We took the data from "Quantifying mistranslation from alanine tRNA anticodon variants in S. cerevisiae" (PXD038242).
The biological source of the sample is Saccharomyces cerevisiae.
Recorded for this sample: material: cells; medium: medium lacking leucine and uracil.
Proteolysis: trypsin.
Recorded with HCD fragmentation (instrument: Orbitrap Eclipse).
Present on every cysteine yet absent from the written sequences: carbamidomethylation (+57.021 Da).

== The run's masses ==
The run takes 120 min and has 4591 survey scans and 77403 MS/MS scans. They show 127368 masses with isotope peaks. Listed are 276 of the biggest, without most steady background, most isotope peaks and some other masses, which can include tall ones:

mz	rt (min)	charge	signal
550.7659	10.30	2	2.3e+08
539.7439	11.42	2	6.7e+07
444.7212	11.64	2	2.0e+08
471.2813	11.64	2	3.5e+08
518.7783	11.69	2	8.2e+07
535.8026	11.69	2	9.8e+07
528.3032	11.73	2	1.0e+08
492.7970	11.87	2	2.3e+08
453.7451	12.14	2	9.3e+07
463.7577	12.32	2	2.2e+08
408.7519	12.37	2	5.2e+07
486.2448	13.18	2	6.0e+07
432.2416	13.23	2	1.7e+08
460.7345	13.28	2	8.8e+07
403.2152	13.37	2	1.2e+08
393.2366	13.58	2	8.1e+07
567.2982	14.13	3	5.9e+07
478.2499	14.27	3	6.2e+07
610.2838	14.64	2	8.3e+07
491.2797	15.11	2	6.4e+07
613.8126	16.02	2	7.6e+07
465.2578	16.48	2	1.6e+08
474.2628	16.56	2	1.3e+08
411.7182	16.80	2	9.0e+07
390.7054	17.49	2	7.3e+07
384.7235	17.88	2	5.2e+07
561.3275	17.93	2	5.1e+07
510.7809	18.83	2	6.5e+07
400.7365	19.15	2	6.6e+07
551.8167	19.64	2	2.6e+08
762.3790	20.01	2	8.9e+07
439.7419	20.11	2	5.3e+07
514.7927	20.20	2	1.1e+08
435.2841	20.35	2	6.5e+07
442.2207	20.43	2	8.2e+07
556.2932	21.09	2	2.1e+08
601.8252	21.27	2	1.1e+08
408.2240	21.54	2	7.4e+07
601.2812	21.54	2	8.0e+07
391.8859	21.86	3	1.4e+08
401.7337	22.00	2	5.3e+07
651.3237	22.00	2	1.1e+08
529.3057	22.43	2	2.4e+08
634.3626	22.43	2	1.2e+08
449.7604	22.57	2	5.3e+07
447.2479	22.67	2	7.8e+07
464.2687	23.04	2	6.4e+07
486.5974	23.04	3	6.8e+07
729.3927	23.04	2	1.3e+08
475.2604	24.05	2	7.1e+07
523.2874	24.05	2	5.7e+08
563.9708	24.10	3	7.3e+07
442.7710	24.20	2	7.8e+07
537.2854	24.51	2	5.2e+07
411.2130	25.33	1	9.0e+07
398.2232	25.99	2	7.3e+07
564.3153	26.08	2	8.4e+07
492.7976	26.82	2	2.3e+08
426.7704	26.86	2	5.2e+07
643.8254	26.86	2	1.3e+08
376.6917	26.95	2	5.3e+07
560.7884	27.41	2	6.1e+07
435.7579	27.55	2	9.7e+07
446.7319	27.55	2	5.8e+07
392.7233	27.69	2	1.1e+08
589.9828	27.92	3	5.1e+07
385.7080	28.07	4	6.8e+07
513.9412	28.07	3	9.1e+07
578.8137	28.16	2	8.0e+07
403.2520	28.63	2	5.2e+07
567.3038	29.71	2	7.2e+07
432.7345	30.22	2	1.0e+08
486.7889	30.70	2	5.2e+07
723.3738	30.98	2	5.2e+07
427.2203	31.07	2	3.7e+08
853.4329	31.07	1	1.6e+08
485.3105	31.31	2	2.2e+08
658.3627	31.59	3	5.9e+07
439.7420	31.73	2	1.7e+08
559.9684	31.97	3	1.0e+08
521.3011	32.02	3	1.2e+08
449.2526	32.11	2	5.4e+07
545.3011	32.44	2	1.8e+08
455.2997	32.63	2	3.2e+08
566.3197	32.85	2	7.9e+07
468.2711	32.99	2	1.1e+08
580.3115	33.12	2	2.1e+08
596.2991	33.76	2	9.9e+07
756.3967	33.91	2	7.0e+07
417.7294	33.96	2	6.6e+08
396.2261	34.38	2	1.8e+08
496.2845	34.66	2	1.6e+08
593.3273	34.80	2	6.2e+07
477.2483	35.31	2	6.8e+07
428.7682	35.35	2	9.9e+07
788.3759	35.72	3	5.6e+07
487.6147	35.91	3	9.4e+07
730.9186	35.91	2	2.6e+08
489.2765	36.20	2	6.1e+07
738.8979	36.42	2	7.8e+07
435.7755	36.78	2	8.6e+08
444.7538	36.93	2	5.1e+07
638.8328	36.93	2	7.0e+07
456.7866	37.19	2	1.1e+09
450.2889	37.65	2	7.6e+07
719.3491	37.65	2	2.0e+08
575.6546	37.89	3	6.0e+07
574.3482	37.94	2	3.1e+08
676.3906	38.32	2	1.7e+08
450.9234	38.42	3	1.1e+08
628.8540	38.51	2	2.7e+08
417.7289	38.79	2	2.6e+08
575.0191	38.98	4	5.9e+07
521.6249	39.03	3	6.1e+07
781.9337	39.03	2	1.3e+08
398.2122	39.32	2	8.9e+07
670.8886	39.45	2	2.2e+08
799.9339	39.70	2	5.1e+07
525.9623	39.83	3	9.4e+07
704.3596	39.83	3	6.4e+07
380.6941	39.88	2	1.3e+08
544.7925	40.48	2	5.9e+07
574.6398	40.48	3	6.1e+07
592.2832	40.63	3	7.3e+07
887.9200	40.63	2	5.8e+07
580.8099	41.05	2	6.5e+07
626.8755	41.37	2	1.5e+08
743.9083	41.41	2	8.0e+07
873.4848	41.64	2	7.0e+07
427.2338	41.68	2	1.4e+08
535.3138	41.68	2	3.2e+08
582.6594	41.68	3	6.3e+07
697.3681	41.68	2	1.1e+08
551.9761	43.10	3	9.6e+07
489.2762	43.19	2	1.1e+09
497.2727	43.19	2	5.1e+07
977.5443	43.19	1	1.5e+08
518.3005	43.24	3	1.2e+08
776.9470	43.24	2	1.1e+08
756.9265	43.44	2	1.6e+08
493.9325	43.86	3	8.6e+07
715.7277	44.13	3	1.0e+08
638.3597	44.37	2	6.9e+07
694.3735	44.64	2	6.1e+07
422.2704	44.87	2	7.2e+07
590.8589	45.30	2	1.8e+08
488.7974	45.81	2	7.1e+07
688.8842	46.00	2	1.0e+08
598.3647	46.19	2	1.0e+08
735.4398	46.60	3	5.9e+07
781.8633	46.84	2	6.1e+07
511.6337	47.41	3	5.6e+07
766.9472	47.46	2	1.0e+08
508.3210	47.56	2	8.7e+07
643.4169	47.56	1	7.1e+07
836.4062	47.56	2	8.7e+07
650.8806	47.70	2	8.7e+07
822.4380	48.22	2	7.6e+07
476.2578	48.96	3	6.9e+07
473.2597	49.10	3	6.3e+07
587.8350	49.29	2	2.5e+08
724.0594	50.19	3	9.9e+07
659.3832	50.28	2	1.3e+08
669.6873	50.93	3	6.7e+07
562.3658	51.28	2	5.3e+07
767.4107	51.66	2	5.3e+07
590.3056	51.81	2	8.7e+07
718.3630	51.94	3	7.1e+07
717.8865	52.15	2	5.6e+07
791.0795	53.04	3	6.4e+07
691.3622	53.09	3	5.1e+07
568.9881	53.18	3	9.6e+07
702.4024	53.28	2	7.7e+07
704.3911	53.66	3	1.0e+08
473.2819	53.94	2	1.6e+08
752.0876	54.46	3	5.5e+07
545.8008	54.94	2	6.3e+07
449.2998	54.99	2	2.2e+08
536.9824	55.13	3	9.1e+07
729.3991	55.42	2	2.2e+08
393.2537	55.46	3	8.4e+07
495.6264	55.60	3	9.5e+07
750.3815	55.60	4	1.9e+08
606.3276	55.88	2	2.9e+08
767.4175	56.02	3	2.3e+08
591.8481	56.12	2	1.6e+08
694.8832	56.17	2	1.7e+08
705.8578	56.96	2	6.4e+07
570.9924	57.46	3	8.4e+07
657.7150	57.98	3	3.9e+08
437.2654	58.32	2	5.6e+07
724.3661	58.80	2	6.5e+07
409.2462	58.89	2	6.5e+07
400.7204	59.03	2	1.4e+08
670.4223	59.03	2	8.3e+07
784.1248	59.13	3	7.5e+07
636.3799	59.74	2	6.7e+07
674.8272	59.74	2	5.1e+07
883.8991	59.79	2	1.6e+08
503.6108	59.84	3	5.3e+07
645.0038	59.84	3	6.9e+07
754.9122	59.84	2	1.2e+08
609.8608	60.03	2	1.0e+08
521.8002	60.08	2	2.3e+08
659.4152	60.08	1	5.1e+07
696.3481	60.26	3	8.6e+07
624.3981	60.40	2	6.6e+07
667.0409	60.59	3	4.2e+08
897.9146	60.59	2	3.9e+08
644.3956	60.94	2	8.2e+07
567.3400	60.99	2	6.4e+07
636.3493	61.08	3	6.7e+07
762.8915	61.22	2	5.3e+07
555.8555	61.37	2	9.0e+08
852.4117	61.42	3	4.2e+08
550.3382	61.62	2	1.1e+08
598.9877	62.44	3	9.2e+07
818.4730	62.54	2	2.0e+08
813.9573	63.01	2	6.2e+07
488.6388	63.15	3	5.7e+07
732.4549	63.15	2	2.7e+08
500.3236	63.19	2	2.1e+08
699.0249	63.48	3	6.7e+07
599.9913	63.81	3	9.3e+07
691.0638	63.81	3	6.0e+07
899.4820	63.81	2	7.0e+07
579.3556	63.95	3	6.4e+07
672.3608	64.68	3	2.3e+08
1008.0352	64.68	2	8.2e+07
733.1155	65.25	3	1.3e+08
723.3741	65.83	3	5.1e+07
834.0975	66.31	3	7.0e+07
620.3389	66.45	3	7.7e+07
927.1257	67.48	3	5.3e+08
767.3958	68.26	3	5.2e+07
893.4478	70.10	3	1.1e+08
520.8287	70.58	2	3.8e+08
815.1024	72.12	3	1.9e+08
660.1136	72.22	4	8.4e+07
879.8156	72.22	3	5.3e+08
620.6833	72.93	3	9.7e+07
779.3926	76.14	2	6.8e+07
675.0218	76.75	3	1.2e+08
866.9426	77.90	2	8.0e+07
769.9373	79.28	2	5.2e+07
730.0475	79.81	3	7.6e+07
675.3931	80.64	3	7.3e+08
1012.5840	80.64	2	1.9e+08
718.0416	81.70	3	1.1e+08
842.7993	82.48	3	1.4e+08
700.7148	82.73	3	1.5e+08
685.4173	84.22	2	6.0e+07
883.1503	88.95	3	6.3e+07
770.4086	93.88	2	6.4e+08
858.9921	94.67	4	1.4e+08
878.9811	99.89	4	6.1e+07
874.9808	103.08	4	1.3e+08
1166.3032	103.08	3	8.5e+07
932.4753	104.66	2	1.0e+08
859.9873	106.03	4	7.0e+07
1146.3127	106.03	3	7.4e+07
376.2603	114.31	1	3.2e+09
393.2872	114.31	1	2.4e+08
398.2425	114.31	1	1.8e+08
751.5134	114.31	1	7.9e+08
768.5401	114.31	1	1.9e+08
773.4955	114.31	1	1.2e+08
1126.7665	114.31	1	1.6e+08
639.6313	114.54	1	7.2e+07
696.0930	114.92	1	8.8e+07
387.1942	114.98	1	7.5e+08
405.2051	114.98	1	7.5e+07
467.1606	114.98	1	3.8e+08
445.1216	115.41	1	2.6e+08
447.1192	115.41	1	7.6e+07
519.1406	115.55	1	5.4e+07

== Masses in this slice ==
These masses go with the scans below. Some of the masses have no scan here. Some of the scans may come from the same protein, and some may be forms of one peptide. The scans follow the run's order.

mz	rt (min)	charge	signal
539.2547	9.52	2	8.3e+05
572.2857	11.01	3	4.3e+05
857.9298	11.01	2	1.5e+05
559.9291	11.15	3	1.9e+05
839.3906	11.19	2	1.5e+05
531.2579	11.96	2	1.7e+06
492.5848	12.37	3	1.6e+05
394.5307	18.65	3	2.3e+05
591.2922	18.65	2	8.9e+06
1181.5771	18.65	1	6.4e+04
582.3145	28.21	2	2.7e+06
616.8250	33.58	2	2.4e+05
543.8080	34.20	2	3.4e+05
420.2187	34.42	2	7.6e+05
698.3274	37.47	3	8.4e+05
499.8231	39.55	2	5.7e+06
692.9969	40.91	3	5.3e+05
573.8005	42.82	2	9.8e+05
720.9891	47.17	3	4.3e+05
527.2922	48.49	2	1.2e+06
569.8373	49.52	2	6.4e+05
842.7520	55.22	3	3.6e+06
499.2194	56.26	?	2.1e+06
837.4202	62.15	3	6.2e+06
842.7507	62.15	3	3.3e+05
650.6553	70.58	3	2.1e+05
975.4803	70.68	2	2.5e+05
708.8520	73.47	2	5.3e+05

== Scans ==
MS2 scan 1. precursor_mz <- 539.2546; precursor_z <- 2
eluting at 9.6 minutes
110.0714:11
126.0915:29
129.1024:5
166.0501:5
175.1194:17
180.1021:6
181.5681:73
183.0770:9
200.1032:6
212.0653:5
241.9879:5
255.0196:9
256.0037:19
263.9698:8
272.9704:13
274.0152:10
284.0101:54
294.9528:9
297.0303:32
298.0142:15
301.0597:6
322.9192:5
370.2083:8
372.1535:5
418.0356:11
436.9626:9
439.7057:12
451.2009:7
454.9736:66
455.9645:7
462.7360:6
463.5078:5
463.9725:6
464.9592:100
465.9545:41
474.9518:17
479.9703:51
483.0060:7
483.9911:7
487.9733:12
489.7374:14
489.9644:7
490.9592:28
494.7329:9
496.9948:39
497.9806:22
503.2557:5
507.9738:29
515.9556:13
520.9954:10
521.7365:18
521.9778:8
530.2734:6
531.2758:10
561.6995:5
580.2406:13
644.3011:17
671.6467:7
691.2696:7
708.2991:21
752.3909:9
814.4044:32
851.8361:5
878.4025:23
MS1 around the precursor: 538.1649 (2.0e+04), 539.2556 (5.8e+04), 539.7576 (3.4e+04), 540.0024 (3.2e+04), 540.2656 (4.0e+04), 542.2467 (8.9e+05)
Candidate: AQK[+42.0106]QEM[+15.9949]ER (good, 90%)
Source protein: 60S ribosomal export protein NMD3 (NMD3, P38861)
Annotated peaks: 126.0915 K(ac)-NH3 immonium, 175.1194 y1, 183.0770 b2-NH3, 200.1032 b2, 370.2083 b3, 439.7057 y6(2+), 451.2009 y3, 494.7329 y7-H2O(2+), 580.2406 y4, 644.3011 y5-CH4SO, 691.2696 y5-NH3, 708.2991 y5, 814.4044 y6-CH4SO, 878.4025 y6

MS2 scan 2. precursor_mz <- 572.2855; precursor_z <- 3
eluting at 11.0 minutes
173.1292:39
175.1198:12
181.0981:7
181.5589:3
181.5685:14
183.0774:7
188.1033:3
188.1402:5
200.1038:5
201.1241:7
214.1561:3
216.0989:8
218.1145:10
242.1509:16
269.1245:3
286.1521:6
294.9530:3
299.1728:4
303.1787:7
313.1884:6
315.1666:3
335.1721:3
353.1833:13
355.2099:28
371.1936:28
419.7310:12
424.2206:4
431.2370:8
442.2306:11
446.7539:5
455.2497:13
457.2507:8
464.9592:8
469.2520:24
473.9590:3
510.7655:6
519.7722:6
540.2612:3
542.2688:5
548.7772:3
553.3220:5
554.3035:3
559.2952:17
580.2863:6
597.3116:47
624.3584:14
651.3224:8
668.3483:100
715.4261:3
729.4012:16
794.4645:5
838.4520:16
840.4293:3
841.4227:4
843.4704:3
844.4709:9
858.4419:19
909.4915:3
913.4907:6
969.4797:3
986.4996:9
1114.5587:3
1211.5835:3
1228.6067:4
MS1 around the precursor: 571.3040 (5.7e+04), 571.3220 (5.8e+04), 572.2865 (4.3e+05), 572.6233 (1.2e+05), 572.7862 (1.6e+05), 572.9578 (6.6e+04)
Candidate: TVNTANQQEK[+42.0106]QQQR (good, 90%)
Source protein: Guanine nucleotide-binding protein alpha-2 subunit (GPA2, P10823)
Annotated peaks: 173.1292 a2, 175.1198 y1, 201.1241 b2, 286.1521 y2-NH3, 303.1787 y2, 315.1666 b3, 431.2370 y3, 542.2688 y4-NH3, 548.7772 y8-H2O(2+), 559.2952 y4, 729.4012 y5, 840.4293 y6-H2O, 841.4227 y6-NH3, 858.4419 y6, 969.4797 y7-NH3, 986.4996 y7, 1114.5587 y8, 1211.5835 y9-NH3, 1228.6067 y9

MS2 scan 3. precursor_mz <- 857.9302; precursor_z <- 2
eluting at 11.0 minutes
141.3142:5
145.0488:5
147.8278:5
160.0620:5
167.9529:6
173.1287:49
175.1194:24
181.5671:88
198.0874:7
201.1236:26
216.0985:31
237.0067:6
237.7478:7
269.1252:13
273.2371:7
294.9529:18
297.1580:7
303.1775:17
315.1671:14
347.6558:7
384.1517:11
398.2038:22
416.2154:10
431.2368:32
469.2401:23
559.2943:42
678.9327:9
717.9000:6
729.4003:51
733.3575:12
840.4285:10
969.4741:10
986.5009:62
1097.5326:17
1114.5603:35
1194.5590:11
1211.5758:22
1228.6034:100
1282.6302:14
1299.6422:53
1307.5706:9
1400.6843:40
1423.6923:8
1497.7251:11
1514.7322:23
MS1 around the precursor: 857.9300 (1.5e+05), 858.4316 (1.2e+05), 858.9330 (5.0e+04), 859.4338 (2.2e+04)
Same neutral mass as scan 2, in a different charge state and at about the same time. The peaks in common include scan 2's y1, y2, y3, y4, y5, y7, y8 and y9.
Candidate: TVNTANQQEK[+42.0106]QQQR (firm, 99%)
Source protein: Guanine nucleotide-binding protein alpha-2 subunit (GPA2, P10823)
Annotated peaks: 173.1287 a2, 175.1194 y1, 198.0874 int. NT-H2O, 201.1236 b2, 216.0985 int. NT, 297.1580 b3-H2O, 303.1775 y2, 315.1671 b3, 398.2038 b4-H2O, 416.2154 b4, 431.2368 y3, 469.2401 b5-H2O, 559.2943 y4, 729.4003 y5, 840.4285 y6-H2O, 969.4741 y7-NH3, 986.5009 y7, 1097.5326 y8-NH3, 1114.5603 y8, 1211.5758 y9-NH3, 1228.6034 y9, 1299.6422 y10, 1400.6843 y11, 1514.7322 y12

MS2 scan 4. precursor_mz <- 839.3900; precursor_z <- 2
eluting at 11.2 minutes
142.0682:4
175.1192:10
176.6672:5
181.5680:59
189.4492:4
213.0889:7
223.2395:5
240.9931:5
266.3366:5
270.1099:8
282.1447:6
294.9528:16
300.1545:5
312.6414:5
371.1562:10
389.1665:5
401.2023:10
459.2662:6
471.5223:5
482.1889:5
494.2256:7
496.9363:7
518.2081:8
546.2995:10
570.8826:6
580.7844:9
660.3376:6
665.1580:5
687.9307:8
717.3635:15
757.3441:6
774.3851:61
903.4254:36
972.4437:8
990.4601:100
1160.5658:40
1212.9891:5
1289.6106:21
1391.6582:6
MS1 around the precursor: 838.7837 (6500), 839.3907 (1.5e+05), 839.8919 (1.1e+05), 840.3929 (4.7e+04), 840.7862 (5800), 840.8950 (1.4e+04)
Candidate: ASETEK[+42.0106]SEGGNSNK[+42.0106]R (good, 90%)
Source protein: ISWI one complex protein 4 (IOC4, Q04213)
Annotated peaks: 175.1192 y1, 270.1099 b3-H2O, 282.1447 int. EK[+42.0106]-H2O, 300.1545 int. EK[+42.0106], 371.1562 b4-H2O, 389.1665 b4, 401.2023 int. TEK[+42.0106], 459.2662 y3, 518.2081 b5, 546.2995 y4, 580.7844 y10(2+), 660.3376 y5, 717.3635 y6, 757.3441 b7-H2O, 774.3851 y7, 903.4254 y8, 972.4437 y9-H2O, 990.4601 y9, 1160.5658 y10, 1289.6106 y11

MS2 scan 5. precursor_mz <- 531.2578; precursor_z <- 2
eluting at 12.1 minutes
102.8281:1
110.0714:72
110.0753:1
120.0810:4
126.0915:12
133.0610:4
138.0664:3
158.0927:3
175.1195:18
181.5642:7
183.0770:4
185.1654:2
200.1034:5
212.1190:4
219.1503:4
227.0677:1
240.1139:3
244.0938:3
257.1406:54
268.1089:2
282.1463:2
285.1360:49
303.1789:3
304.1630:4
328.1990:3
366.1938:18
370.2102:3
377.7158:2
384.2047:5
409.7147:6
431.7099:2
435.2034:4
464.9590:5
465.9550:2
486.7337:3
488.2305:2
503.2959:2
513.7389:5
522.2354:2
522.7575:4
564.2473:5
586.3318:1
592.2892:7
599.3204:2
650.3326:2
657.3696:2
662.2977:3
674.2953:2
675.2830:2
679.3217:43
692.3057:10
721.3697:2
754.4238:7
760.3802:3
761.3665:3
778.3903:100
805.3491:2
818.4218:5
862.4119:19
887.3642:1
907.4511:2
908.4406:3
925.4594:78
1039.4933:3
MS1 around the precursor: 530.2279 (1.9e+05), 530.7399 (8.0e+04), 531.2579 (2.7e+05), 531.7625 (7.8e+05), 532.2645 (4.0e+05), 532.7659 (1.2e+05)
Against scan 1, the neutral mass is about 15.99 Da lighter. Shared peaks include scan 1's b2, b3 and y1. Moved by the same mass, divided by the ion's charge: scan 1's y3 to 435.2034, y4 to 564.2473, y5 to 692.3057, y6 to 862.4119, y6(2+) to 431.7099.
Candidate: AQK[+42.0106]QEMER (good, 90%)
Source protein: 60S ribosomal export protein NMD3 (NMD3, P38861)
Annotated peaks: 126.0915 K(ac)-NH3 immonium, 158.0927 y1-NH3, 175.1195 y1, 183.0770 b2-NH3, 200.1034 b2, 304.1630 y2, 370.2102 b3, 431.7099 y6(2+), 435.2034 y3, 486.7337 y7-H2O(2+), 564.2473 y4, 674.2953 y5-H2O, 675.2830 y5-NH3, 692.3057 y5, 862.4119 y6

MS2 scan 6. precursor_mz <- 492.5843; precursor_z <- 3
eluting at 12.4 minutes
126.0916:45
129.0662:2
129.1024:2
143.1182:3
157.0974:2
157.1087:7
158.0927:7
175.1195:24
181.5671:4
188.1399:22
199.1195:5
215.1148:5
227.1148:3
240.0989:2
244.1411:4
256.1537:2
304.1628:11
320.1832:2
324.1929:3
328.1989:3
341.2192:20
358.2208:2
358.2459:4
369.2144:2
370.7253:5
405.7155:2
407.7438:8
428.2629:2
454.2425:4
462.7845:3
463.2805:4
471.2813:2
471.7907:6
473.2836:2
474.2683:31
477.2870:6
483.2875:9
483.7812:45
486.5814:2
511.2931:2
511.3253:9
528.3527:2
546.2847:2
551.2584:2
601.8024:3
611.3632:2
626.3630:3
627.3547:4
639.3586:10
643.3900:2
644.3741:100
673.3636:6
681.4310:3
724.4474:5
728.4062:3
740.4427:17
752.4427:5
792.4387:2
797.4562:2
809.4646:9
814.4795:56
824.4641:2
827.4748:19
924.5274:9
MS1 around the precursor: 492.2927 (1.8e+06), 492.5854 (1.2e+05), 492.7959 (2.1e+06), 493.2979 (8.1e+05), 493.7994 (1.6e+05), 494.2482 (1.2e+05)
Candidate: QQQPSPHNVK[+42.0106]DR (good, 90%)
Source protein: Guanine nucleotide-binding protein alpha-2 subunit (GPA2, P10823)
Annotated peaks: 126.0916 K(ac)-NH3 immonium, 143.1182 K(ac) immonium, 157.1087 y1-H2O, 158.0927 y1-NH3, 175.1195 y1, 240.0989 b2-NH3, 405.7155 y6(2+), 454.2425 y7(2+), 486.5814 parent-H2O(3+), 546.2847 y9(2+), 551.2584 b5-H2O, 601.8024 y10-NH3(2+), 673.3636 y5

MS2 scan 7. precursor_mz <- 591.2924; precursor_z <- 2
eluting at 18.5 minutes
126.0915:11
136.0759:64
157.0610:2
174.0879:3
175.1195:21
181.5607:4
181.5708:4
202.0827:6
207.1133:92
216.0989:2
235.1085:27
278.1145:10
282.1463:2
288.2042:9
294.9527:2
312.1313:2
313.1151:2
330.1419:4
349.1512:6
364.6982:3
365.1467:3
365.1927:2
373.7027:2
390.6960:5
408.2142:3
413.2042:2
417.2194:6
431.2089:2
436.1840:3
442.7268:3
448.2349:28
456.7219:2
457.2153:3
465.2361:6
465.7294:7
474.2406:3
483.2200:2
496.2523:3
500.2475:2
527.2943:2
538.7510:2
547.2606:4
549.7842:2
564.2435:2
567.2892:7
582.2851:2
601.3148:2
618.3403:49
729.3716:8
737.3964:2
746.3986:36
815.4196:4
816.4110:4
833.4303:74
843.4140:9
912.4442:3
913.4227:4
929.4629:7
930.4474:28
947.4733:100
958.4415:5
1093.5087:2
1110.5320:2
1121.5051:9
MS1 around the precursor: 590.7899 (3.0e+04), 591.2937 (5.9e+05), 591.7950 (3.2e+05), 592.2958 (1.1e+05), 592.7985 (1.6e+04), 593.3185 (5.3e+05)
Candidate: AYNSQK[+42.0106]CIR (firm, 99%)
Source protein: Alanine--tRNA ligase, mitochondrial (ALA1, P40825)
Annotated peaks: 126.0915 K(ac)-NH3 immonium, 136.0759 Y immonium, 174.0879 int. NS-CO, 175.1195 y1, 202.0827 int. NS, 207.1133 a2, 216.0989 int. SQ, 235.1085 b2, 278.1145 int. YN, 288.2042 y2, 312.1313 int. NSQ-H2O, 330.1419 int. NSQ, 349.1512 b3, 365.1467 int. YNS, 365.1927 y5-NH3(2+), 373.7027 y5(2+), 408.2142 y6-H2O(2+), 417.2194 y6(2+), 431.2089 y3-NH3, 436.1840 b4, 448.2349 y3, 465.2361 y7-H2O(2+), 465.7294 y7-NH3(2+), 474.2406 y7(2+), 500.2475 int. NSQK[+42.0106], 547.2606 y8-NH3(2+), 564.2435 b5, 582.2851 parent-H2O(2+), 601.3148 y4-NH3, 618.3403 y4, 729.3716 y5-NH3, 746.3986 y5, 815.4196 y6-H2O, 816.4110 y6-NH3, 833.4303 y6, 929.4629 y7-H2O, 930.4474 y7-NH3, 947.4733 y7, 1093.5087 y8-NH3, 1110.5320 y8

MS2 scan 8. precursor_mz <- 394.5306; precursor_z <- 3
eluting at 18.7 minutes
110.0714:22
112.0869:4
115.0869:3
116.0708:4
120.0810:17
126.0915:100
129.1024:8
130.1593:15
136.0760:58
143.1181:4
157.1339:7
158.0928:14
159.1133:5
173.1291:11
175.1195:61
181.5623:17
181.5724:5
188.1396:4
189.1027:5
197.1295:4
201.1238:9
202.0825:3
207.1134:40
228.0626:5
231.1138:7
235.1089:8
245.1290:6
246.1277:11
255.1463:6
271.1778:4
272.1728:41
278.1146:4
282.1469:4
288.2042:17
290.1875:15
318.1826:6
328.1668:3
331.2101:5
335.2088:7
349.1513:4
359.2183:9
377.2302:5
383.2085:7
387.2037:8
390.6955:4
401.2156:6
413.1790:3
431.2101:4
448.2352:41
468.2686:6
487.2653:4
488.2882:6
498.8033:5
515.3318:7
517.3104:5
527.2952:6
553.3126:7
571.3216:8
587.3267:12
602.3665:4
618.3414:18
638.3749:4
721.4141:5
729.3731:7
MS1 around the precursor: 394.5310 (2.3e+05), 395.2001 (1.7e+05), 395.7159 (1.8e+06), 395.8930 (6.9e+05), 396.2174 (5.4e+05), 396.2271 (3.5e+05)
Same neutral mass as scan 7, at another charge and at about the same time. Recurring here: that scan's b2, b3, y1, y2, y3 and y4.
Candidate: AYNSQK[+42.0106]CIR (firm, 99%)
Source protein: Alanine--tRNA ligase, mitochondrial (ALA1, P40825)
Annotated peaks: 112.0869 R-NH3 immonium, 126.0915 K(ac)-NH3 immonium, 136.0760 Y immonium, 143.1181 K(ac) immonium, 158.0928 y1-NH3, 175.1195 y1, 207.1134 a2, 235.1089 b2, 271.1778 y2-NH3, 288.2042 y2, 349.1513 b3, 431.2101 y3-NH3, 448.2352 y3, 618.3414 y4, 729.3731 y5-NH3

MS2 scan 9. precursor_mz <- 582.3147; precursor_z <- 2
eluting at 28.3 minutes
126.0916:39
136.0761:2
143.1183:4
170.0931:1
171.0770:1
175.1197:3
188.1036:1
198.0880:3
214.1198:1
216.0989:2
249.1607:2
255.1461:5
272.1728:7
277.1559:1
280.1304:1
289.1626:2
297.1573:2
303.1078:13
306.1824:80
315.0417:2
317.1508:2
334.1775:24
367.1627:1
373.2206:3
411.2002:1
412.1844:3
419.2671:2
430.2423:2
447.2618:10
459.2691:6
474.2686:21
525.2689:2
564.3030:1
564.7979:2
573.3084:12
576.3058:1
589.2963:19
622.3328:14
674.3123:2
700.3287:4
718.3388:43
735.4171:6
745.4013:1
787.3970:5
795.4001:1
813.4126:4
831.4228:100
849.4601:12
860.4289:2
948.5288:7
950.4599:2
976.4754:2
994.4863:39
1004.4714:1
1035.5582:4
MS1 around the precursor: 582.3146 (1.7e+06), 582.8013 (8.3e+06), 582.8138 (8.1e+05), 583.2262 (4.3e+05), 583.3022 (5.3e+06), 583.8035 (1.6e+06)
Candidate: QSVNLYK[+42.0106]NR (firm, 99%)
Source protein: 60S ribosomal export protein NMD3 (NMD3, P38861)
Annotated peaks: 126.0916 K(ac)-NH3 immonium, 136.0761 Y immonium, 143.1183 K(ac) immonium, 175.1197 y1, 188.1036 a2, 198.0880 b2-H2O, 216.0989 b2, 289.1626 y2, 297.1573 b3-H2O, 411.2002 b4-H2O, 412.1844 b4-NH3, 459.2691 y3, 525.2689 b5-NH3, 573.3084 parent-H2O(2+), 622.3328 y4, 735.4171 y5, 849.4601 y6, 948.5288 y7, 1035.5582 y8

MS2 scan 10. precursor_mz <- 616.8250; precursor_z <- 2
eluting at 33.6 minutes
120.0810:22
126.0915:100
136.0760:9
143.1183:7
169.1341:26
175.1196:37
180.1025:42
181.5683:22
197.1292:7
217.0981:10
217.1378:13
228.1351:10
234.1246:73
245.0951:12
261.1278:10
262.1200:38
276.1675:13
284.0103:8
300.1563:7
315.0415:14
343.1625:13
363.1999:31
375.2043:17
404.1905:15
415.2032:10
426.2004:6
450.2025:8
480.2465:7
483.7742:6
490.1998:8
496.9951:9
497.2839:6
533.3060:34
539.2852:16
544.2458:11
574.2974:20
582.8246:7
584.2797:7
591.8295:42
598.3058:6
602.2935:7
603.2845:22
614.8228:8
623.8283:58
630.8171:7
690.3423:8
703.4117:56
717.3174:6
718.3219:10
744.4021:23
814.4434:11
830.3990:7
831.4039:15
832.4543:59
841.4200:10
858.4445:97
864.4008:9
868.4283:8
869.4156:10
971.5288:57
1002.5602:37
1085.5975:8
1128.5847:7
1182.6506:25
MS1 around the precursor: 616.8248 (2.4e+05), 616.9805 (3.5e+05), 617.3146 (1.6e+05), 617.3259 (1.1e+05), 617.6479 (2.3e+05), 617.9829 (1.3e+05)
Candidate: NFINK[+42.0106]K[+42.0106]NDR (good, 90%)
Source protein: Transmembrane E3 ubiquitin-protein ligase 1 (TUL1, P36096)
Annotated peaks: 120.0810 F immonium, 126.0915 K(ac)-NH3 immonium, 143.1183 K(ac) immonium, 175.1196 y1, 234.1246 a2, 245.0951 b2-NH3, 262.1200 b2, 375.2043 b3, 404.1905 y3, 574.2974 y4, 744.4021 y5, 841.4200 y6-NH3, 858.4445 y6, 971.5288 y7

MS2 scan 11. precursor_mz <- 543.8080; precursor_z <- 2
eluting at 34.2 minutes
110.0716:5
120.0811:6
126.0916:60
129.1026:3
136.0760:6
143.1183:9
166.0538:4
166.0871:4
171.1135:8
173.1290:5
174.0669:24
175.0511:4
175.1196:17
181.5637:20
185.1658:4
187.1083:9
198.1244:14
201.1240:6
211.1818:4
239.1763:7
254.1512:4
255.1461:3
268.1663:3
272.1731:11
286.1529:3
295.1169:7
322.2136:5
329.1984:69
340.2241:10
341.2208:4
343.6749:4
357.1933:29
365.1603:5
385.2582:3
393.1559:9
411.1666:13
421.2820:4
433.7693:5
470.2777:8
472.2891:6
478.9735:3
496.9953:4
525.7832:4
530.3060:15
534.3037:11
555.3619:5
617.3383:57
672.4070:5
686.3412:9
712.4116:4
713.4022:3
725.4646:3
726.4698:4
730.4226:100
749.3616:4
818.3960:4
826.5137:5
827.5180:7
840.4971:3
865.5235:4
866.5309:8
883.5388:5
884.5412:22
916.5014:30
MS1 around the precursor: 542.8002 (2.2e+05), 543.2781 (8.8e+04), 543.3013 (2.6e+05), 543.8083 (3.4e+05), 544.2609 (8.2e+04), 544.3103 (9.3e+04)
Candidate: K[+42.0106]WLSGK[+42.0106]QR (good, 90%)
Source protein: ISWI one complex protein 4 (IOC4, Q04213)
Annotated peaks: 126.0916 K(ac)-NH3 immonium, 143.1183 a1, 173.1290 int. LS-CO, 175.1196 y1, 201.1240 int. LS, 286.1529 y2-NH3, 329.1984 a2, 357.1933 b2, 470.2777 b3, 530.3060 y4, 617.3383 y5, 712.4116 y6-H2O, 713.4022 y6-NH3, 730.4226 y6, 916.5014 y7

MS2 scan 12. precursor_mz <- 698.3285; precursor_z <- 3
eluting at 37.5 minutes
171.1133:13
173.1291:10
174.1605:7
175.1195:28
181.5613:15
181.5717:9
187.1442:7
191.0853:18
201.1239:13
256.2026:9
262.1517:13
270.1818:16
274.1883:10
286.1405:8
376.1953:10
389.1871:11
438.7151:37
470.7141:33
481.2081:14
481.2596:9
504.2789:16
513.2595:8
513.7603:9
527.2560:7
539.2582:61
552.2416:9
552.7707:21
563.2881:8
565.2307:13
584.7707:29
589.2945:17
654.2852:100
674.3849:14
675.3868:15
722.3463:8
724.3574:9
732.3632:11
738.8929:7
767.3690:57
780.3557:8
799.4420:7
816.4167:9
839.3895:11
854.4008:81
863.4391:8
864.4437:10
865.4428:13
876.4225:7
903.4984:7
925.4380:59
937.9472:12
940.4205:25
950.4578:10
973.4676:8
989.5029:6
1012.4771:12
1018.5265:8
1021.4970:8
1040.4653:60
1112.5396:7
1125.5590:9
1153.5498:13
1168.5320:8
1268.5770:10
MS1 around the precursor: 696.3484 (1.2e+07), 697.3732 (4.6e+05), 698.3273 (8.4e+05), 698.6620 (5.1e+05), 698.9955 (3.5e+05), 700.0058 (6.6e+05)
Candidate: M[+15.9949]AK[+42.0106]EHK[+42.0106]DIDASLDYNSR (good, 90%)
Source protein: 60S ribosomal export protein NMD3 (NMD3, P38861)
Annotated peaks: 173.1291 int. SL-CO, 175.1195 y1, 191.0853 a2, 201.1239 int. SL, 262.1517 y2, 286.1405 int. K[+42.0106]D, 376.1953 y3, 389.1871 b3, 470.7141 b7(2+), 527.2560 b8(2+), 539.2582 y4, 552.2416 int. EHK[+42.0106]D, 584.7707 b9(2+), 654.2852 y5, 767.3690 y6, 854.4008 y7, 876.4225 b7-CH4SO, 925.4380 y8, 937.9472 y15(2+), 940.4205 b7, 973.4676 y16(2+), 989.5029 b8-CH4SO, 1040.4653 y9, 1153.5498 y10, 1168.5320 b9, 1268.5770 y11

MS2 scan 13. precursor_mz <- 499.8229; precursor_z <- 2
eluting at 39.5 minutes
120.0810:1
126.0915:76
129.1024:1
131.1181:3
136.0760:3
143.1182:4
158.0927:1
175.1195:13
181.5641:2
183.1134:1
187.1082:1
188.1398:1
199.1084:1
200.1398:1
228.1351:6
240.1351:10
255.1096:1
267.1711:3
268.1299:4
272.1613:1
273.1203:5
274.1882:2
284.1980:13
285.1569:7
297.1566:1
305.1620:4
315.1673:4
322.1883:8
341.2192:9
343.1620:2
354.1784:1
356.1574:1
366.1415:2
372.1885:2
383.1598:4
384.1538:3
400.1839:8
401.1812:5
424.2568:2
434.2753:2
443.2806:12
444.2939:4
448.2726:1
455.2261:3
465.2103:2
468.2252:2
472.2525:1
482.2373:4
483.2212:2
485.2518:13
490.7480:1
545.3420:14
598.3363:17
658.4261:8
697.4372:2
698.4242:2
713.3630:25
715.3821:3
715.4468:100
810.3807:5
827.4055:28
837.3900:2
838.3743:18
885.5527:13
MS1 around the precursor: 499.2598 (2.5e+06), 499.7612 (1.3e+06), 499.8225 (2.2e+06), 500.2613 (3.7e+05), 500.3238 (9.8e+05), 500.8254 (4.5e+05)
Candidate: LK[+42.0106]GLTK[+42.0106]VR (good, 90%)
Source protein: 60S ribosomal export protein NMD3 (NMD3, P38861)
Annotated peaks: 126.0915 K(ac)-NH3 immonium, 143.1182 K(ac) immonium, 158.0927 y1-NH3, 175.1195 y1, 267.1711 b2-NH3, 272.1613 int. GLT, 274.1882 y2, 284.1980 b2, 341.2192 b3, 434.2753 y7-H2O(2+), 443.2806 y7(2+), 444.2939 y3, 545.3420 y4, 658.4261 y5, 697.4372 y6-H2O, 698.4242 y6-NH3, 715.4468 y6, 885.5527 y7

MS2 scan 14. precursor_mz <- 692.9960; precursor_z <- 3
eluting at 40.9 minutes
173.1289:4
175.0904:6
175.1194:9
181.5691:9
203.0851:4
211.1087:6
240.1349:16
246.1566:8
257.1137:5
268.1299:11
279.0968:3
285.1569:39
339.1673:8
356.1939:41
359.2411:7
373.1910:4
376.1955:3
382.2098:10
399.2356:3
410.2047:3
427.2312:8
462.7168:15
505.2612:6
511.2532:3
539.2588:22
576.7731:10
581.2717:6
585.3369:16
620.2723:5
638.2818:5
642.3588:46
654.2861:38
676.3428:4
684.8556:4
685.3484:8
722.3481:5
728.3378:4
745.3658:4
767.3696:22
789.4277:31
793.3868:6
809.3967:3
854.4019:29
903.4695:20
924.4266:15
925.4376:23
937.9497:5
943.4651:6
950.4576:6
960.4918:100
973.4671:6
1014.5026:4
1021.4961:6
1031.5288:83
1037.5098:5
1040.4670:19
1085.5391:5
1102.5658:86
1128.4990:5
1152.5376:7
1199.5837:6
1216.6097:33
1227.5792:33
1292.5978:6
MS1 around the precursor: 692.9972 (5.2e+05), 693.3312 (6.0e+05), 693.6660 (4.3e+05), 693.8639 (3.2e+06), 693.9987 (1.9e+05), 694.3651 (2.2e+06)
Compared with scan 12, the neutral mass is about 16.00 Da lighter. Recurring here: scan 12's y4, y5, y6, y7, y8, y9, y15(2+) and y16(2+). Shifted by that mass, divided by the ion's charge: scan 12's b3 to 373.1910, b7 to 924.4266, b7(2+) to 462.7168, b9 to 1152.5376, b9(2+) to 576.7731.
Candidate: MAK[+42.0106]EHK[+42.0106]DIDASLDYNSR (good, 90%)
Source protein: 60S ribosomal export protein NMD3 (NMD3, P38861)
Annotated peaks: 175.0904 a2, 175.1194 y1, 203.0851 b2, 373.1910 b3, 376.1955 y3, 462.7168 b7(2+), 539.2588 y4, 576.7731 b9(2+), 654.2861 y5, 767.3696 y6, 809.3967 b6, 854.4019 y7, 924.4266 b7, 925.4376 y8, 937.9497 y15(2+), 973.4671 y16(2+), 1037.5098 b8, 1040.4670 y9, 1152.5376 b9, 1292.5978 b11-H2O

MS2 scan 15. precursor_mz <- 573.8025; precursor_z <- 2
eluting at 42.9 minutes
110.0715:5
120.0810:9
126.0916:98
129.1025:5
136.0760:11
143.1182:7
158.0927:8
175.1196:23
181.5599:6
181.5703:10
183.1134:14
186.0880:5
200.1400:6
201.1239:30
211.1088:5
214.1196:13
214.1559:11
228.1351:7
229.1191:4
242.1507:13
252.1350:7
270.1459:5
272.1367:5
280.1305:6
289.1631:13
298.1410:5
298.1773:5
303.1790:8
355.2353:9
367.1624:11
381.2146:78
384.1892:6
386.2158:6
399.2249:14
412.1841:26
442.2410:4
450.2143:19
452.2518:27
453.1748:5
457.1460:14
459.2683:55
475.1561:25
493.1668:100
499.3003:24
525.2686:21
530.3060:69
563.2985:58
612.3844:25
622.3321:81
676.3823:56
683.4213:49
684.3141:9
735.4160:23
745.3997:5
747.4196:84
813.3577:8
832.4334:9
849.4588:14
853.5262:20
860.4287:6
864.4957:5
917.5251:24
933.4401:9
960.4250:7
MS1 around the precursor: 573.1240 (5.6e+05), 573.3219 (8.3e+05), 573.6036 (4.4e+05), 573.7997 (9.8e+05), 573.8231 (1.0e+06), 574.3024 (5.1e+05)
Against scan 9, this peptide measures about 17.02 Da lighter. Recurring here: scan 9's y1, y2, y3, y4, y5 and y6.
Candidate: [-17.0265]-QSVNLYK[+42.0106]NR (firm, 99%)
Source protein: 60S ribosomal export protein NMD3 (NMD3, P38861)
Annotated peaks: 126.0916 K(ac)-NH3 immonium, 136.0760 Y immonium, 143.1182 K(ac) immonium, 158.0927 y1-NH3, 175.1196 y1, 270.1459 a3, 272.1367 y2-NH3, 280.1305 b3-H2O, 289.1631 y2, 298.1410 b3, 384.1892 a4, 412.1841 b4, 442.2410 y3-NH3, 459.2683 y3, 525.2686 b5, 622.3321 y4, 735.4160 y5, 832.4334 y6-NH3, 849.4588 y6

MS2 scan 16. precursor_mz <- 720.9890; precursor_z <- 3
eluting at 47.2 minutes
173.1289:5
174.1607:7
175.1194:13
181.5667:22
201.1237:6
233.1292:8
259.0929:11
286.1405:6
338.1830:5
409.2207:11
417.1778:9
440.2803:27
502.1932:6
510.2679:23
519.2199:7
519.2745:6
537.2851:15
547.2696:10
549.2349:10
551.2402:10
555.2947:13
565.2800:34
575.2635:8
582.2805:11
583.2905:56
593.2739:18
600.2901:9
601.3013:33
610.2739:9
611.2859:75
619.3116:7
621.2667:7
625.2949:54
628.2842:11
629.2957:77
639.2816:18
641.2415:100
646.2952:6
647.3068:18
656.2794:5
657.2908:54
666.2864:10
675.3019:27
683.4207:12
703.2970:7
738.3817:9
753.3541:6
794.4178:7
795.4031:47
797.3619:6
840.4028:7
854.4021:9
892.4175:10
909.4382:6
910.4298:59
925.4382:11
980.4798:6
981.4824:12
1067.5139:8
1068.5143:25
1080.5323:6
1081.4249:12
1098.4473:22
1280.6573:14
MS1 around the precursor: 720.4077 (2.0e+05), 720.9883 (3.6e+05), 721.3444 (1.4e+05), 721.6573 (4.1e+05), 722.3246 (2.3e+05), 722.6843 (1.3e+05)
Candidate: PYSGNFGENDK[+42.0106]DGIDTAYR (firm, 99%)
Source protein: Alanine--tRNA ligase, mitochondrial (ALA1, P40825)
Annotated peaks: 175.1194 y1, 233.1292 a2, 286.1405 int. DGI, 338.1830 y2, 409.2207 y3, 502.1932 b5-NH3, 510.2679 y4, 519.2199 b5, 625.2949 y5, 646.2952 y11-H2O(2+), 666.2864 b6, 738.3817 y6, 795.4031 y7, 892.4175 y8-H2O, 910.4298 y8, 1080.5323 y9, 1081.4249 b10

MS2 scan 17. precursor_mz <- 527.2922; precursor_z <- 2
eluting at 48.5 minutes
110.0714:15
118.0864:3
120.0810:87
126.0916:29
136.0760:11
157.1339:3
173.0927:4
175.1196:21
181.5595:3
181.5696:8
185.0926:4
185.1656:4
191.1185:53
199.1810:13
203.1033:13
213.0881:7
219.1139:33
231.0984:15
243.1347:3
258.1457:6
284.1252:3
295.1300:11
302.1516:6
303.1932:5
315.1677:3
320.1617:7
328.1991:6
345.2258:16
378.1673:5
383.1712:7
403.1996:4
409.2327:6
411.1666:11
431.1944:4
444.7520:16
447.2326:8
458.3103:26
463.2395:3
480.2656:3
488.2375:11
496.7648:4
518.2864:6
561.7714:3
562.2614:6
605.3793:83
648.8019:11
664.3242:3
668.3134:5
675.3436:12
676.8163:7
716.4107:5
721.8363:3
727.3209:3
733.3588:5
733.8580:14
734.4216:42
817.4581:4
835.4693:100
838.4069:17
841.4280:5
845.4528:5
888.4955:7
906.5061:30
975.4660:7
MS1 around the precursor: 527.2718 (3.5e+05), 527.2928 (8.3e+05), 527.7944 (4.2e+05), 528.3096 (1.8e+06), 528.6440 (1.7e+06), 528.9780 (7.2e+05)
Candidate: FATEFIK[+42.0106]R (firm, 99%)
Source protein: Protein SMY2 (SMY2, P32909)
Annotated peaks: 120.0810 F immonium, 126.0916 K(ac)-NH3 immonium, 173.0927 int. AT, 175.1196 y1, 191.1185 a2, 203.1033 int. TE-CO, 213.0881 int. TE-H2O, 219.1139 b2, 231.0984 int. TE, 302.1516 b3-H2O, 303.1932 y4(2+), 320.1617 b3, 328.1991 y2-NH3, 345.2258 y2, 378.1673 int. TEF, 409.2327 y6-H2O(2+), 431.1944 b4-H2O, 444.7520 y7-H2O(2+), 458.3103 y3, 518.2864 parent-H2O(2+), 605.3793 y4, 716.4107 y5-H2O, 734.4216 y5, 817.4581 y6-H2O, 835.4693 y6, 888.4955 y7-H2O, 906.5061 y7

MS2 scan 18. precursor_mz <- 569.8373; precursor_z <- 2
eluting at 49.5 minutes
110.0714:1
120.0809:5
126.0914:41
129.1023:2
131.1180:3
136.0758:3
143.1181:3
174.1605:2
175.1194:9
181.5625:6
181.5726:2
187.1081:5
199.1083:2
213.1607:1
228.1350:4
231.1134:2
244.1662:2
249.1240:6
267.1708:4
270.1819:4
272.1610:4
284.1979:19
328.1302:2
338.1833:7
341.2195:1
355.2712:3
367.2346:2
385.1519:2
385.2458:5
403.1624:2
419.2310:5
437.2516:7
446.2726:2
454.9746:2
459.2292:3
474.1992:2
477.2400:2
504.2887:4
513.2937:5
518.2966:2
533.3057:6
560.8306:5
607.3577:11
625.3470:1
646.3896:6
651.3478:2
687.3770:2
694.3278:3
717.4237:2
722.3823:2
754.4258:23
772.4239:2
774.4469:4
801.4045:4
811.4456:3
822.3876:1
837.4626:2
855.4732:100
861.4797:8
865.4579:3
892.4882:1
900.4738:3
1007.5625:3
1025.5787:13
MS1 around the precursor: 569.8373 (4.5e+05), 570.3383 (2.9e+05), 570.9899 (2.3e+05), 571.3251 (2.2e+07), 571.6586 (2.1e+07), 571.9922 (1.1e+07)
Candidate: LK[+42.0106]TFK[+42.0106]VYR (good, 90%)
Source protein: Succinate dehydrogenase [ubiquinone] iron-sulfur subunit, mitochondrial (SDH2, P21801)
Annotated peaks: 120.0809 F immonium, 126.0914 K(ac)-NH3 immonium, 136.0758 Y immonium, 143.1181 K(ac) immonium, 175.1194 y1, 231.1134 int. TF-H2O, 244.1662 int. K[+42.0106]T-CO, 249.1240 int. TF, 267.1708 b2-NH3, 270.1819 int. K[+42.0106]V, 272.1610 int. K[+42.0106]T, 284.1979 b2, 338.1833 y2, 367.2346 b3-H2O, 385.2458 b3, 419.2310 y6-H2O(2+), 437.2516 y3, 504.2887 y7-H2O(2+), 513.2937 y7(2+), 518.2966 int. TFK[+42.0106]V, 560.8306 parent-H2O(2+), 607.3577 y4, 754.4258 y5, 837.4626 y6-H2O, 855.4732 y6, 1007.5625 y7-H2O, 1025.5787 y7

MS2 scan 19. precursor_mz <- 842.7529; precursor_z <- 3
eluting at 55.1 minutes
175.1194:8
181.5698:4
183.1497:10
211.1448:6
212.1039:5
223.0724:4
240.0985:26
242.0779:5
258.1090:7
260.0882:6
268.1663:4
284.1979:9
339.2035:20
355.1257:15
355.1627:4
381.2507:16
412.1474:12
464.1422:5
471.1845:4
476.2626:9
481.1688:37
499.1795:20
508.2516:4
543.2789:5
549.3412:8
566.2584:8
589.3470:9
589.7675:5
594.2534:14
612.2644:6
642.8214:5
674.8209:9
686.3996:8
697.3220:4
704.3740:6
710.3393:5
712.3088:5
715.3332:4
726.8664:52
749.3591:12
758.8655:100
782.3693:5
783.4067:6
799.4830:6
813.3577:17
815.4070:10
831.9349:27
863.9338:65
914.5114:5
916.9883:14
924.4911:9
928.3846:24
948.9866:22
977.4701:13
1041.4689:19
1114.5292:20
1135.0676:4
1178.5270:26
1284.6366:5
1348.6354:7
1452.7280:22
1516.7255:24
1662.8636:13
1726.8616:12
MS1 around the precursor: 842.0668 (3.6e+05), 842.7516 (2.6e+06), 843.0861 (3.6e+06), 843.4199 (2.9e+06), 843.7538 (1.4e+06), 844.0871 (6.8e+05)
Candidate: EQDGSLK[+42.0106]PLPAK[+42.0106]HIDTGM[+15.9949]GFER (good, 90%)
Source protein: Alanine--tRNA ligase, mitochondrial (ALA1, P40825)
Annotated peaks: 175.1194 y1, 183.1497 int. PL-CO, 211.1448 int. PL, 240.0985 b2-H2O, 242.0779 int. DGS-H2O, 258.1090 b2, 260.0882 int. DGS, 268.1663 int. K[+42.0106]P, 284.1979 int. LK[+42.0106], 339.2035 int. PAK[+42.0106], 355.1257 b3-H2O, 381.2507 int. LK[+42.0106]P, 412.1474 b4-H2O, 476.2626 int. PAK[+42.0106]H, 499.1795 b5-H2O, 508.2516 y4, 549.3412 int. PLPAK[+42.0106], 589.3470 int. PAK[+42.0106]HI, 589.7675 y10(2+), 612.2644 b6-H2O, 642.8214 y11-CH4SO(2+), 674.8209 y11(2+), 686.3996 int. PLPAK[+42.0106]H, 704.3740 int. PAK[+42.0106]HID, 710.3393 y12(2+), 712.3088 y6, 726.8664 y13-CH4SO(2+), 749.3591 y7-CH4SO, 758.8655 y13(2+), 782.3693 b7-H2O, 783.4067 y14-CH4SO(2+), 813.3577 y7, 815.4070 y14(2+), 831.9349 y15-CH4SO(2+), 863.9338 y15(2+), 916.9883 y16-CH4SO(2+), 928.3846 y8, 948.9866 y16(2+), 977.4701 y9-CH4SO, 1041.4689 y9, 1114.5292 y10-CH4SO, 1135.0676 y20(2+), 1178.5270 y10, 1284.6366 y11-CH4SO, 1348.6354 y11, 1452.7280 y13-CH4SO, 1516.7255 y13, 1662.8636 y15-CH4SO, 1726.8616 y15

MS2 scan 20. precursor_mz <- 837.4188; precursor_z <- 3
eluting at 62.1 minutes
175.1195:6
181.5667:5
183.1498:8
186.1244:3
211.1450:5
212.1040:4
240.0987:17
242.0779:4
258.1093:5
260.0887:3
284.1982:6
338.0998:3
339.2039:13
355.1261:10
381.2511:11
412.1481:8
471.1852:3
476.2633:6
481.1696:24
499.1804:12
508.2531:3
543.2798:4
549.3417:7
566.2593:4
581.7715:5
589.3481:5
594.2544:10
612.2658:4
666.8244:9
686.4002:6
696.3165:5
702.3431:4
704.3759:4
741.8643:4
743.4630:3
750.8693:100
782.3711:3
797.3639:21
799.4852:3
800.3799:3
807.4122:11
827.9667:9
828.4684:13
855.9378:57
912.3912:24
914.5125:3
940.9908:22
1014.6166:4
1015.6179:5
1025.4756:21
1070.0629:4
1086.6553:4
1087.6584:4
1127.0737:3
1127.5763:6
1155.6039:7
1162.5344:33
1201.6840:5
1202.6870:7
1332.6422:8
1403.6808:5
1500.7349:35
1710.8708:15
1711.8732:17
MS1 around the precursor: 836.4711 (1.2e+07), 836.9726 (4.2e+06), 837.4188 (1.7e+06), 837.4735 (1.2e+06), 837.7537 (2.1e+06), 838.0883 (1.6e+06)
Compared with scan 19, the neutral mass is about 16.00 Da lighter. Shared peaks include scan 19's b2, y1 and y4. Shifted by that mass: scan 19's y6 to 696.3165, y7 to 797.3639, y8 to 912.3912, y9 to 1025.4756, y10 to 1162.5344.
Candidate: EQDGSLK[+42.0106]PLPAK[+42.0106]HIDTGMGFER (good, 90%)
Source protein: Alanine--tRNA ligase, mitochondrial (ALA1, P40825)
Annotated peaks: 175.1195 y1, 183.1498 int. PL-CO, 211.1450 int. PL, 240.0987 b2-H2O, 242.0779 int. DGS-H2O, 258.1093 b2, 260.0887 int. DGS, 284.1982 int. LK[+42.0106], 339.2039 int. PAK[+42.0106], 355.1261 b3-H2O, 381.2511 int. LK[+42.0106]P, 412.1481 b4-H2O, 476.2633 int. PAK[+42.0106]H, 499.1804 b5-H2O, 508.2531 y4, 549.3417 int. PLPAK[+42.0106], 581.7715 y10(2+), 589.3481 int. PAK[+42.0106]HI, 612.2658 b6-H2O, 666.8244 y11(2+), 686.4002 int. PLPAK[+42.0106]H, 696.3165 y6, 702.3431 y12(2+), 704.3759 int. PAK[+42.0106]HID, 741.8643 y13-H2O(2+), 750.8693 y13(2+), 782.3711 b7-H2O, 797.3639 y7, 800.3799 b7, 807.4122 y14(2+), 855.9378 y15(2+), 912.3912 y8, 940.9908 y16(2+), 1025.4756 y9, 1127.0737 y20(2+), 1127.5763 y20(2+) isotope, 1162.5344 y10, 1332.6422 y11, 1403.6808 y12, 1500.7349 y13, 1710.8708 y15, 1711.8732 y15 isotope

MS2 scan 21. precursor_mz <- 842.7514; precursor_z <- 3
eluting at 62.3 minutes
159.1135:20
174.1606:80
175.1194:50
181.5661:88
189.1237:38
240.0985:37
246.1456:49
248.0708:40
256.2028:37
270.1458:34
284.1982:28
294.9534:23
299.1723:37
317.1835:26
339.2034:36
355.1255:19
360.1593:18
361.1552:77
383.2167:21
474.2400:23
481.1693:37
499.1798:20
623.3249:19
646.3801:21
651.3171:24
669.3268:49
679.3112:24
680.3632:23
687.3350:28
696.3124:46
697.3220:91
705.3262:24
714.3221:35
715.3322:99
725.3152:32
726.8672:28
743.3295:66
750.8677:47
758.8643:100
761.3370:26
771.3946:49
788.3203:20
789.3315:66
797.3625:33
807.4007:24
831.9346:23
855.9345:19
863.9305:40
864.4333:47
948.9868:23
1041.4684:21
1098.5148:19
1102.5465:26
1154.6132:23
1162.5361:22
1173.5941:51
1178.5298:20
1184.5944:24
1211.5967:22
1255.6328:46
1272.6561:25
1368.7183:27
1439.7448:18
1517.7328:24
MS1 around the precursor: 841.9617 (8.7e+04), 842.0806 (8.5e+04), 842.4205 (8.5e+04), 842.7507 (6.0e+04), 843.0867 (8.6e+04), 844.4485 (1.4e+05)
Candidate: EQDGSLK[+42.0106]PLPAK[+42.0106]H[+15.9949]IDTGMGFER (speculative, 15%); or EQDGSLK[+42.0106]PLPAK[+42.0106]HIDTGM[+15.9949]GFER (speculative, 10%); or EQDGSLK[+42.0106]P[+15.9949]LPAK[+42.0106]HIDTGMGFER (speculative, 10%)
Source protein: Alanine--tRNA ligase, mitochondrial (ALA1, P40825), if the peptide is right
Annotated peaks (best match): 175.1194 y1, 240.0985 b2-H2O, 355.1255 b3-H2O, 499.1798 b5-H2O, 696.3124 y6, 758.8643 y13(2+), 797.3625 y7, 863.9305 y15(2+), 864.4333 y15(2+) isotope, 948.9868 y16(2+), 1178.5298 y10

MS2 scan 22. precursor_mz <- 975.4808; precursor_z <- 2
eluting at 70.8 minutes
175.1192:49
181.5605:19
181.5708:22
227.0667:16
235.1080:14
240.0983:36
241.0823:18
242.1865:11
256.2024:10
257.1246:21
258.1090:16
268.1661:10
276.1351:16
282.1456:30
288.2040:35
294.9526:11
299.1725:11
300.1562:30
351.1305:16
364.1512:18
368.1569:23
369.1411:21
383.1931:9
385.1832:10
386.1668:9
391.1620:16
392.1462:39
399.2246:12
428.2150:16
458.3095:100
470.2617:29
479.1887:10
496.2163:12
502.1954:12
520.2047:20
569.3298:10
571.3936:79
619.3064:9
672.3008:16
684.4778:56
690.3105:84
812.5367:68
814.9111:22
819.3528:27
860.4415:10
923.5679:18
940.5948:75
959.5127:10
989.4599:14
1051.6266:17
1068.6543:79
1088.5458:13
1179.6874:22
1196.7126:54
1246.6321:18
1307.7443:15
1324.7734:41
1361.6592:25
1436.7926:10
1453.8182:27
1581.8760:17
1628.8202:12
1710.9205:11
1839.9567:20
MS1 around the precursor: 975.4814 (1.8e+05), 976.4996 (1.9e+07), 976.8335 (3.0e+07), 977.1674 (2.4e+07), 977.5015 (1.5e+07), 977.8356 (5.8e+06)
Candidate: SSFPK[+42.0106]DGTEVLQSIEDR (good, 90%)
Source protein: Succinate dehydrogenase [ubiquinone] iron-sulfur subunit, mitochondrial (SDH2, P21801)
Annotated peaks: 175.1192 y1, 496.2163 b9(2+), 619.3064 y5, 814.9111 y14(2+), 860.4415 y7, 959.5127 y8, 1088.5458 y9, 1246.6321 y11, 1361.6592 y12, 1628.8202 y14

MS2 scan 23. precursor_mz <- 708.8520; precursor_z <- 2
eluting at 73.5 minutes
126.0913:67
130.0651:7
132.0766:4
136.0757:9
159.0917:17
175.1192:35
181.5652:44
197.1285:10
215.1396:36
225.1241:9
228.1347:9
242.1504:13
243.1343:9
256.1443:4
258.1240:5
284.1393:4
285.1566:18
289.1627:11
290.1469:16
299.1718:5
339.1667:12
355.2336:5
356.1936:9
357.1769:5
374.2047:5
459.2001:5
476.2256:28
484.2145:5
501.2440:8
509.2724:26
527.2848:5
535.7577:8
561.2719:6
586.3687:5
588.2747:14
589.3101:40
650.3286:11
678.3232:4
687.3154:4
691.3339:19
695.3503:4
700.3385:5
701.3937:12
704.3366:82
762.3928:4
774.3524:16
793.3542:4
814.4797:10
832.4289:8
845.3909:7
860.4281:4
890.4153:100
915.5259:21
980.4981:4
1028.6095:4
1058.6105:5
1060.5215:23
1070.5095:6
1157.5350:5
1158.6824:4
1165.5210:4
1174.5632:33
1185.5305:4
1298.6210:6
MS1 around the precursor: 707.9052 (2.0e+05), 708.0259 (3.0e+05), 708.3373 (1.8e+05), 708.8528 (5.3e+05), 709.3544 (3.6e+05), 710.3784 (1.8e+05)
Candidate: ELNK[+42.0106]WDLWDR (firm, 99%)
Source protein: ISWI one complex protein 4 (IOC4, Q04213)
Annotated peaks: 126.0913 K(ac)-NH3 immonium, 159.0917 W immonium, 175.1192 y1, 215.1396 a2, 225.1241 b2-H2O, 228.1347 int. LN, 243.1343 b2, 285.1566 int. NK[+42.0106], 290.1469 y2, 339.1667 b3-H2O, 357.1769 b3, 459.2001 y3-NH3, 476.2256 y3, 509.2724 b4-H2O, 527.2848 b4, 589.3101 y4, 687.3154 y5-NH3, 695.3503 b5-H2O, 700.3385 parent-NH3(2+), 704.3366 y5, 890.4153 y6, 1060.5215 y7, 1157.5350 y8-NH3, 1174.5632 y8

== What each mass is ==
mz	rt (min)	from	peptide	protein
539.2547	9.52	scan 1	AQK[+42.0106]QEM[+15.9949]ER	NMD3
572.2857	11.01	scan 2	TVNTANQQEK[+42.0106]QQQR	GPA2
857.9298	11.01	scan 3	TVNTANQQEK[+42.0106]QQQR	GPA2
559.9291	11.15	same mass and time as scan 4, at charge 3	ASETEK[+42.0106]SEGGNSNK[+42.0106]R	IOC4
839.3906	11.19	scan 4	ASETEK[+42.0106]SEGGNSNK[+42.0106]R	IOC4
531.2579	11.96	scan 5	AQK[+42.0106]QEMER	NMD3
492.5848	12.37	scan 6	QQQPSPHNVK[+42.0106]DR	GPA2
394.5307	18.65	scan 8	AYNSQK[+42.0106]CIR	ALA1
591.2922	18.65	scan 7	AYNSQK[+42.0106]CIR	ALA1
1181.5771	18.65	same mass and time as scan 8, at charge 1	AYNSQK[+42.0106]CIR	ALA1
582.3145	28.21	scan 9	QSVNLYK[+42.0106]NR	NMD3
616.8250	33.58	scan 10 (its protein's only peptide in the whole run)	NFINK[+42.0106]K[+42.0106]NDR	TUL1 (rests on one peptide)
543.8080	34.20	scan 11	K[+42.0106]WLSGK[+42.0106]QR	IOC4
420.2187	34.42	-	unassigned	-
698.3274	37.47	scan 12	M[+15.9949]AK[+42.0106]EHK[+42.0106]DIDASLDYNSR	NMD3
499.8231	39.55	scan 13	LK[+42.0106]GLTK[+42.0106]VR	NMD3
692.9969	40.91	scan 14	MAK[+42.0106]EHK[+42.0106]DIDASLDYNSR	NMD3
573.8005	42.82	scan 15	[-17.0265]-QSVNLYK[+42.0106]NR	NMD3
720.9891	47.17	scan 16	PYSGNFGENDK[+42.0106]DGIDTAYR	ALA1
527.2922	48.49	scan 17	FATEFIK[+42.0106]R	SMY2
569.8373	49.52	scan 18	LK[+42.0106]TFK[+42.0106]VYR	SDH2
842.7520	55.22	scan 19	EQDGSLK[+42.0106]PLPAK[+42.0106]HIDTGM[+15.9949]GFER	ALA1
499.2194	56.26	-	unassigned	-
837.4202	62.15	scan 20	EQDGSLK[+42.0106]PLPAK[+42.0106]HIDTGMGFER	ALA1
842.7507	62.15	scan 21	EQDGSLK[+42.0106]PLPAK[+42.0106]H[+15.9949]IDTGMGFER (only a guess)	ALA1, if the peptide is right
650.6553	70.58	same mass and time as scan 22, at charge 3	SSFPK[+42.0106]DGTEVLQSIEDR	SDH2
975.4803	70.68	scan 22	SSFPK[+42.0106]DGTEVLQSIEDR	SDH2
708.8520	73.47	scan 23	ELNK[+42.0106]WDLWDR	IOC4

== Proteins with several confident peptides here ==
- Scans 1, 5, 9, 12, 13, 14 and 15: 4 peptides of 60S ribosomal export protein NMD3 (NMD3, P38861). These scans cover residues 89-96, 417-441 and 461-469 of its 518 residues.
- Scans 2, 3 and 6: 2 peptides of Guanine nucleotide-binding protein alpha-2 subunit (GPA2, P10823). These scans cover residues 43-68 of its 449 residues.
- Scans 4, 11 and 23: 3 peptides of ISWI one complex protein 4 (IOC4, Q04213). These scans cover residues 139-146, 213-227 and 415-424 of its 475 residues.
- Scans 7, 8, 16, 19 and 20: 3 peptides of Alanine--tRNA ligase, mitochondrial (ALA1, P40825). These scans cover residues 98-106, 254-275 and 307-325 of its 983 residues. Scan 21 may belong here too.
- Scans 18 and 22: 2 peptides of Succinate dehydrogenase [ubiquinone] iron-sulfur subunit, mitochondrial (SDH2, P21801). These scans cover residues 33-40 and 154-170 of its 266 residues.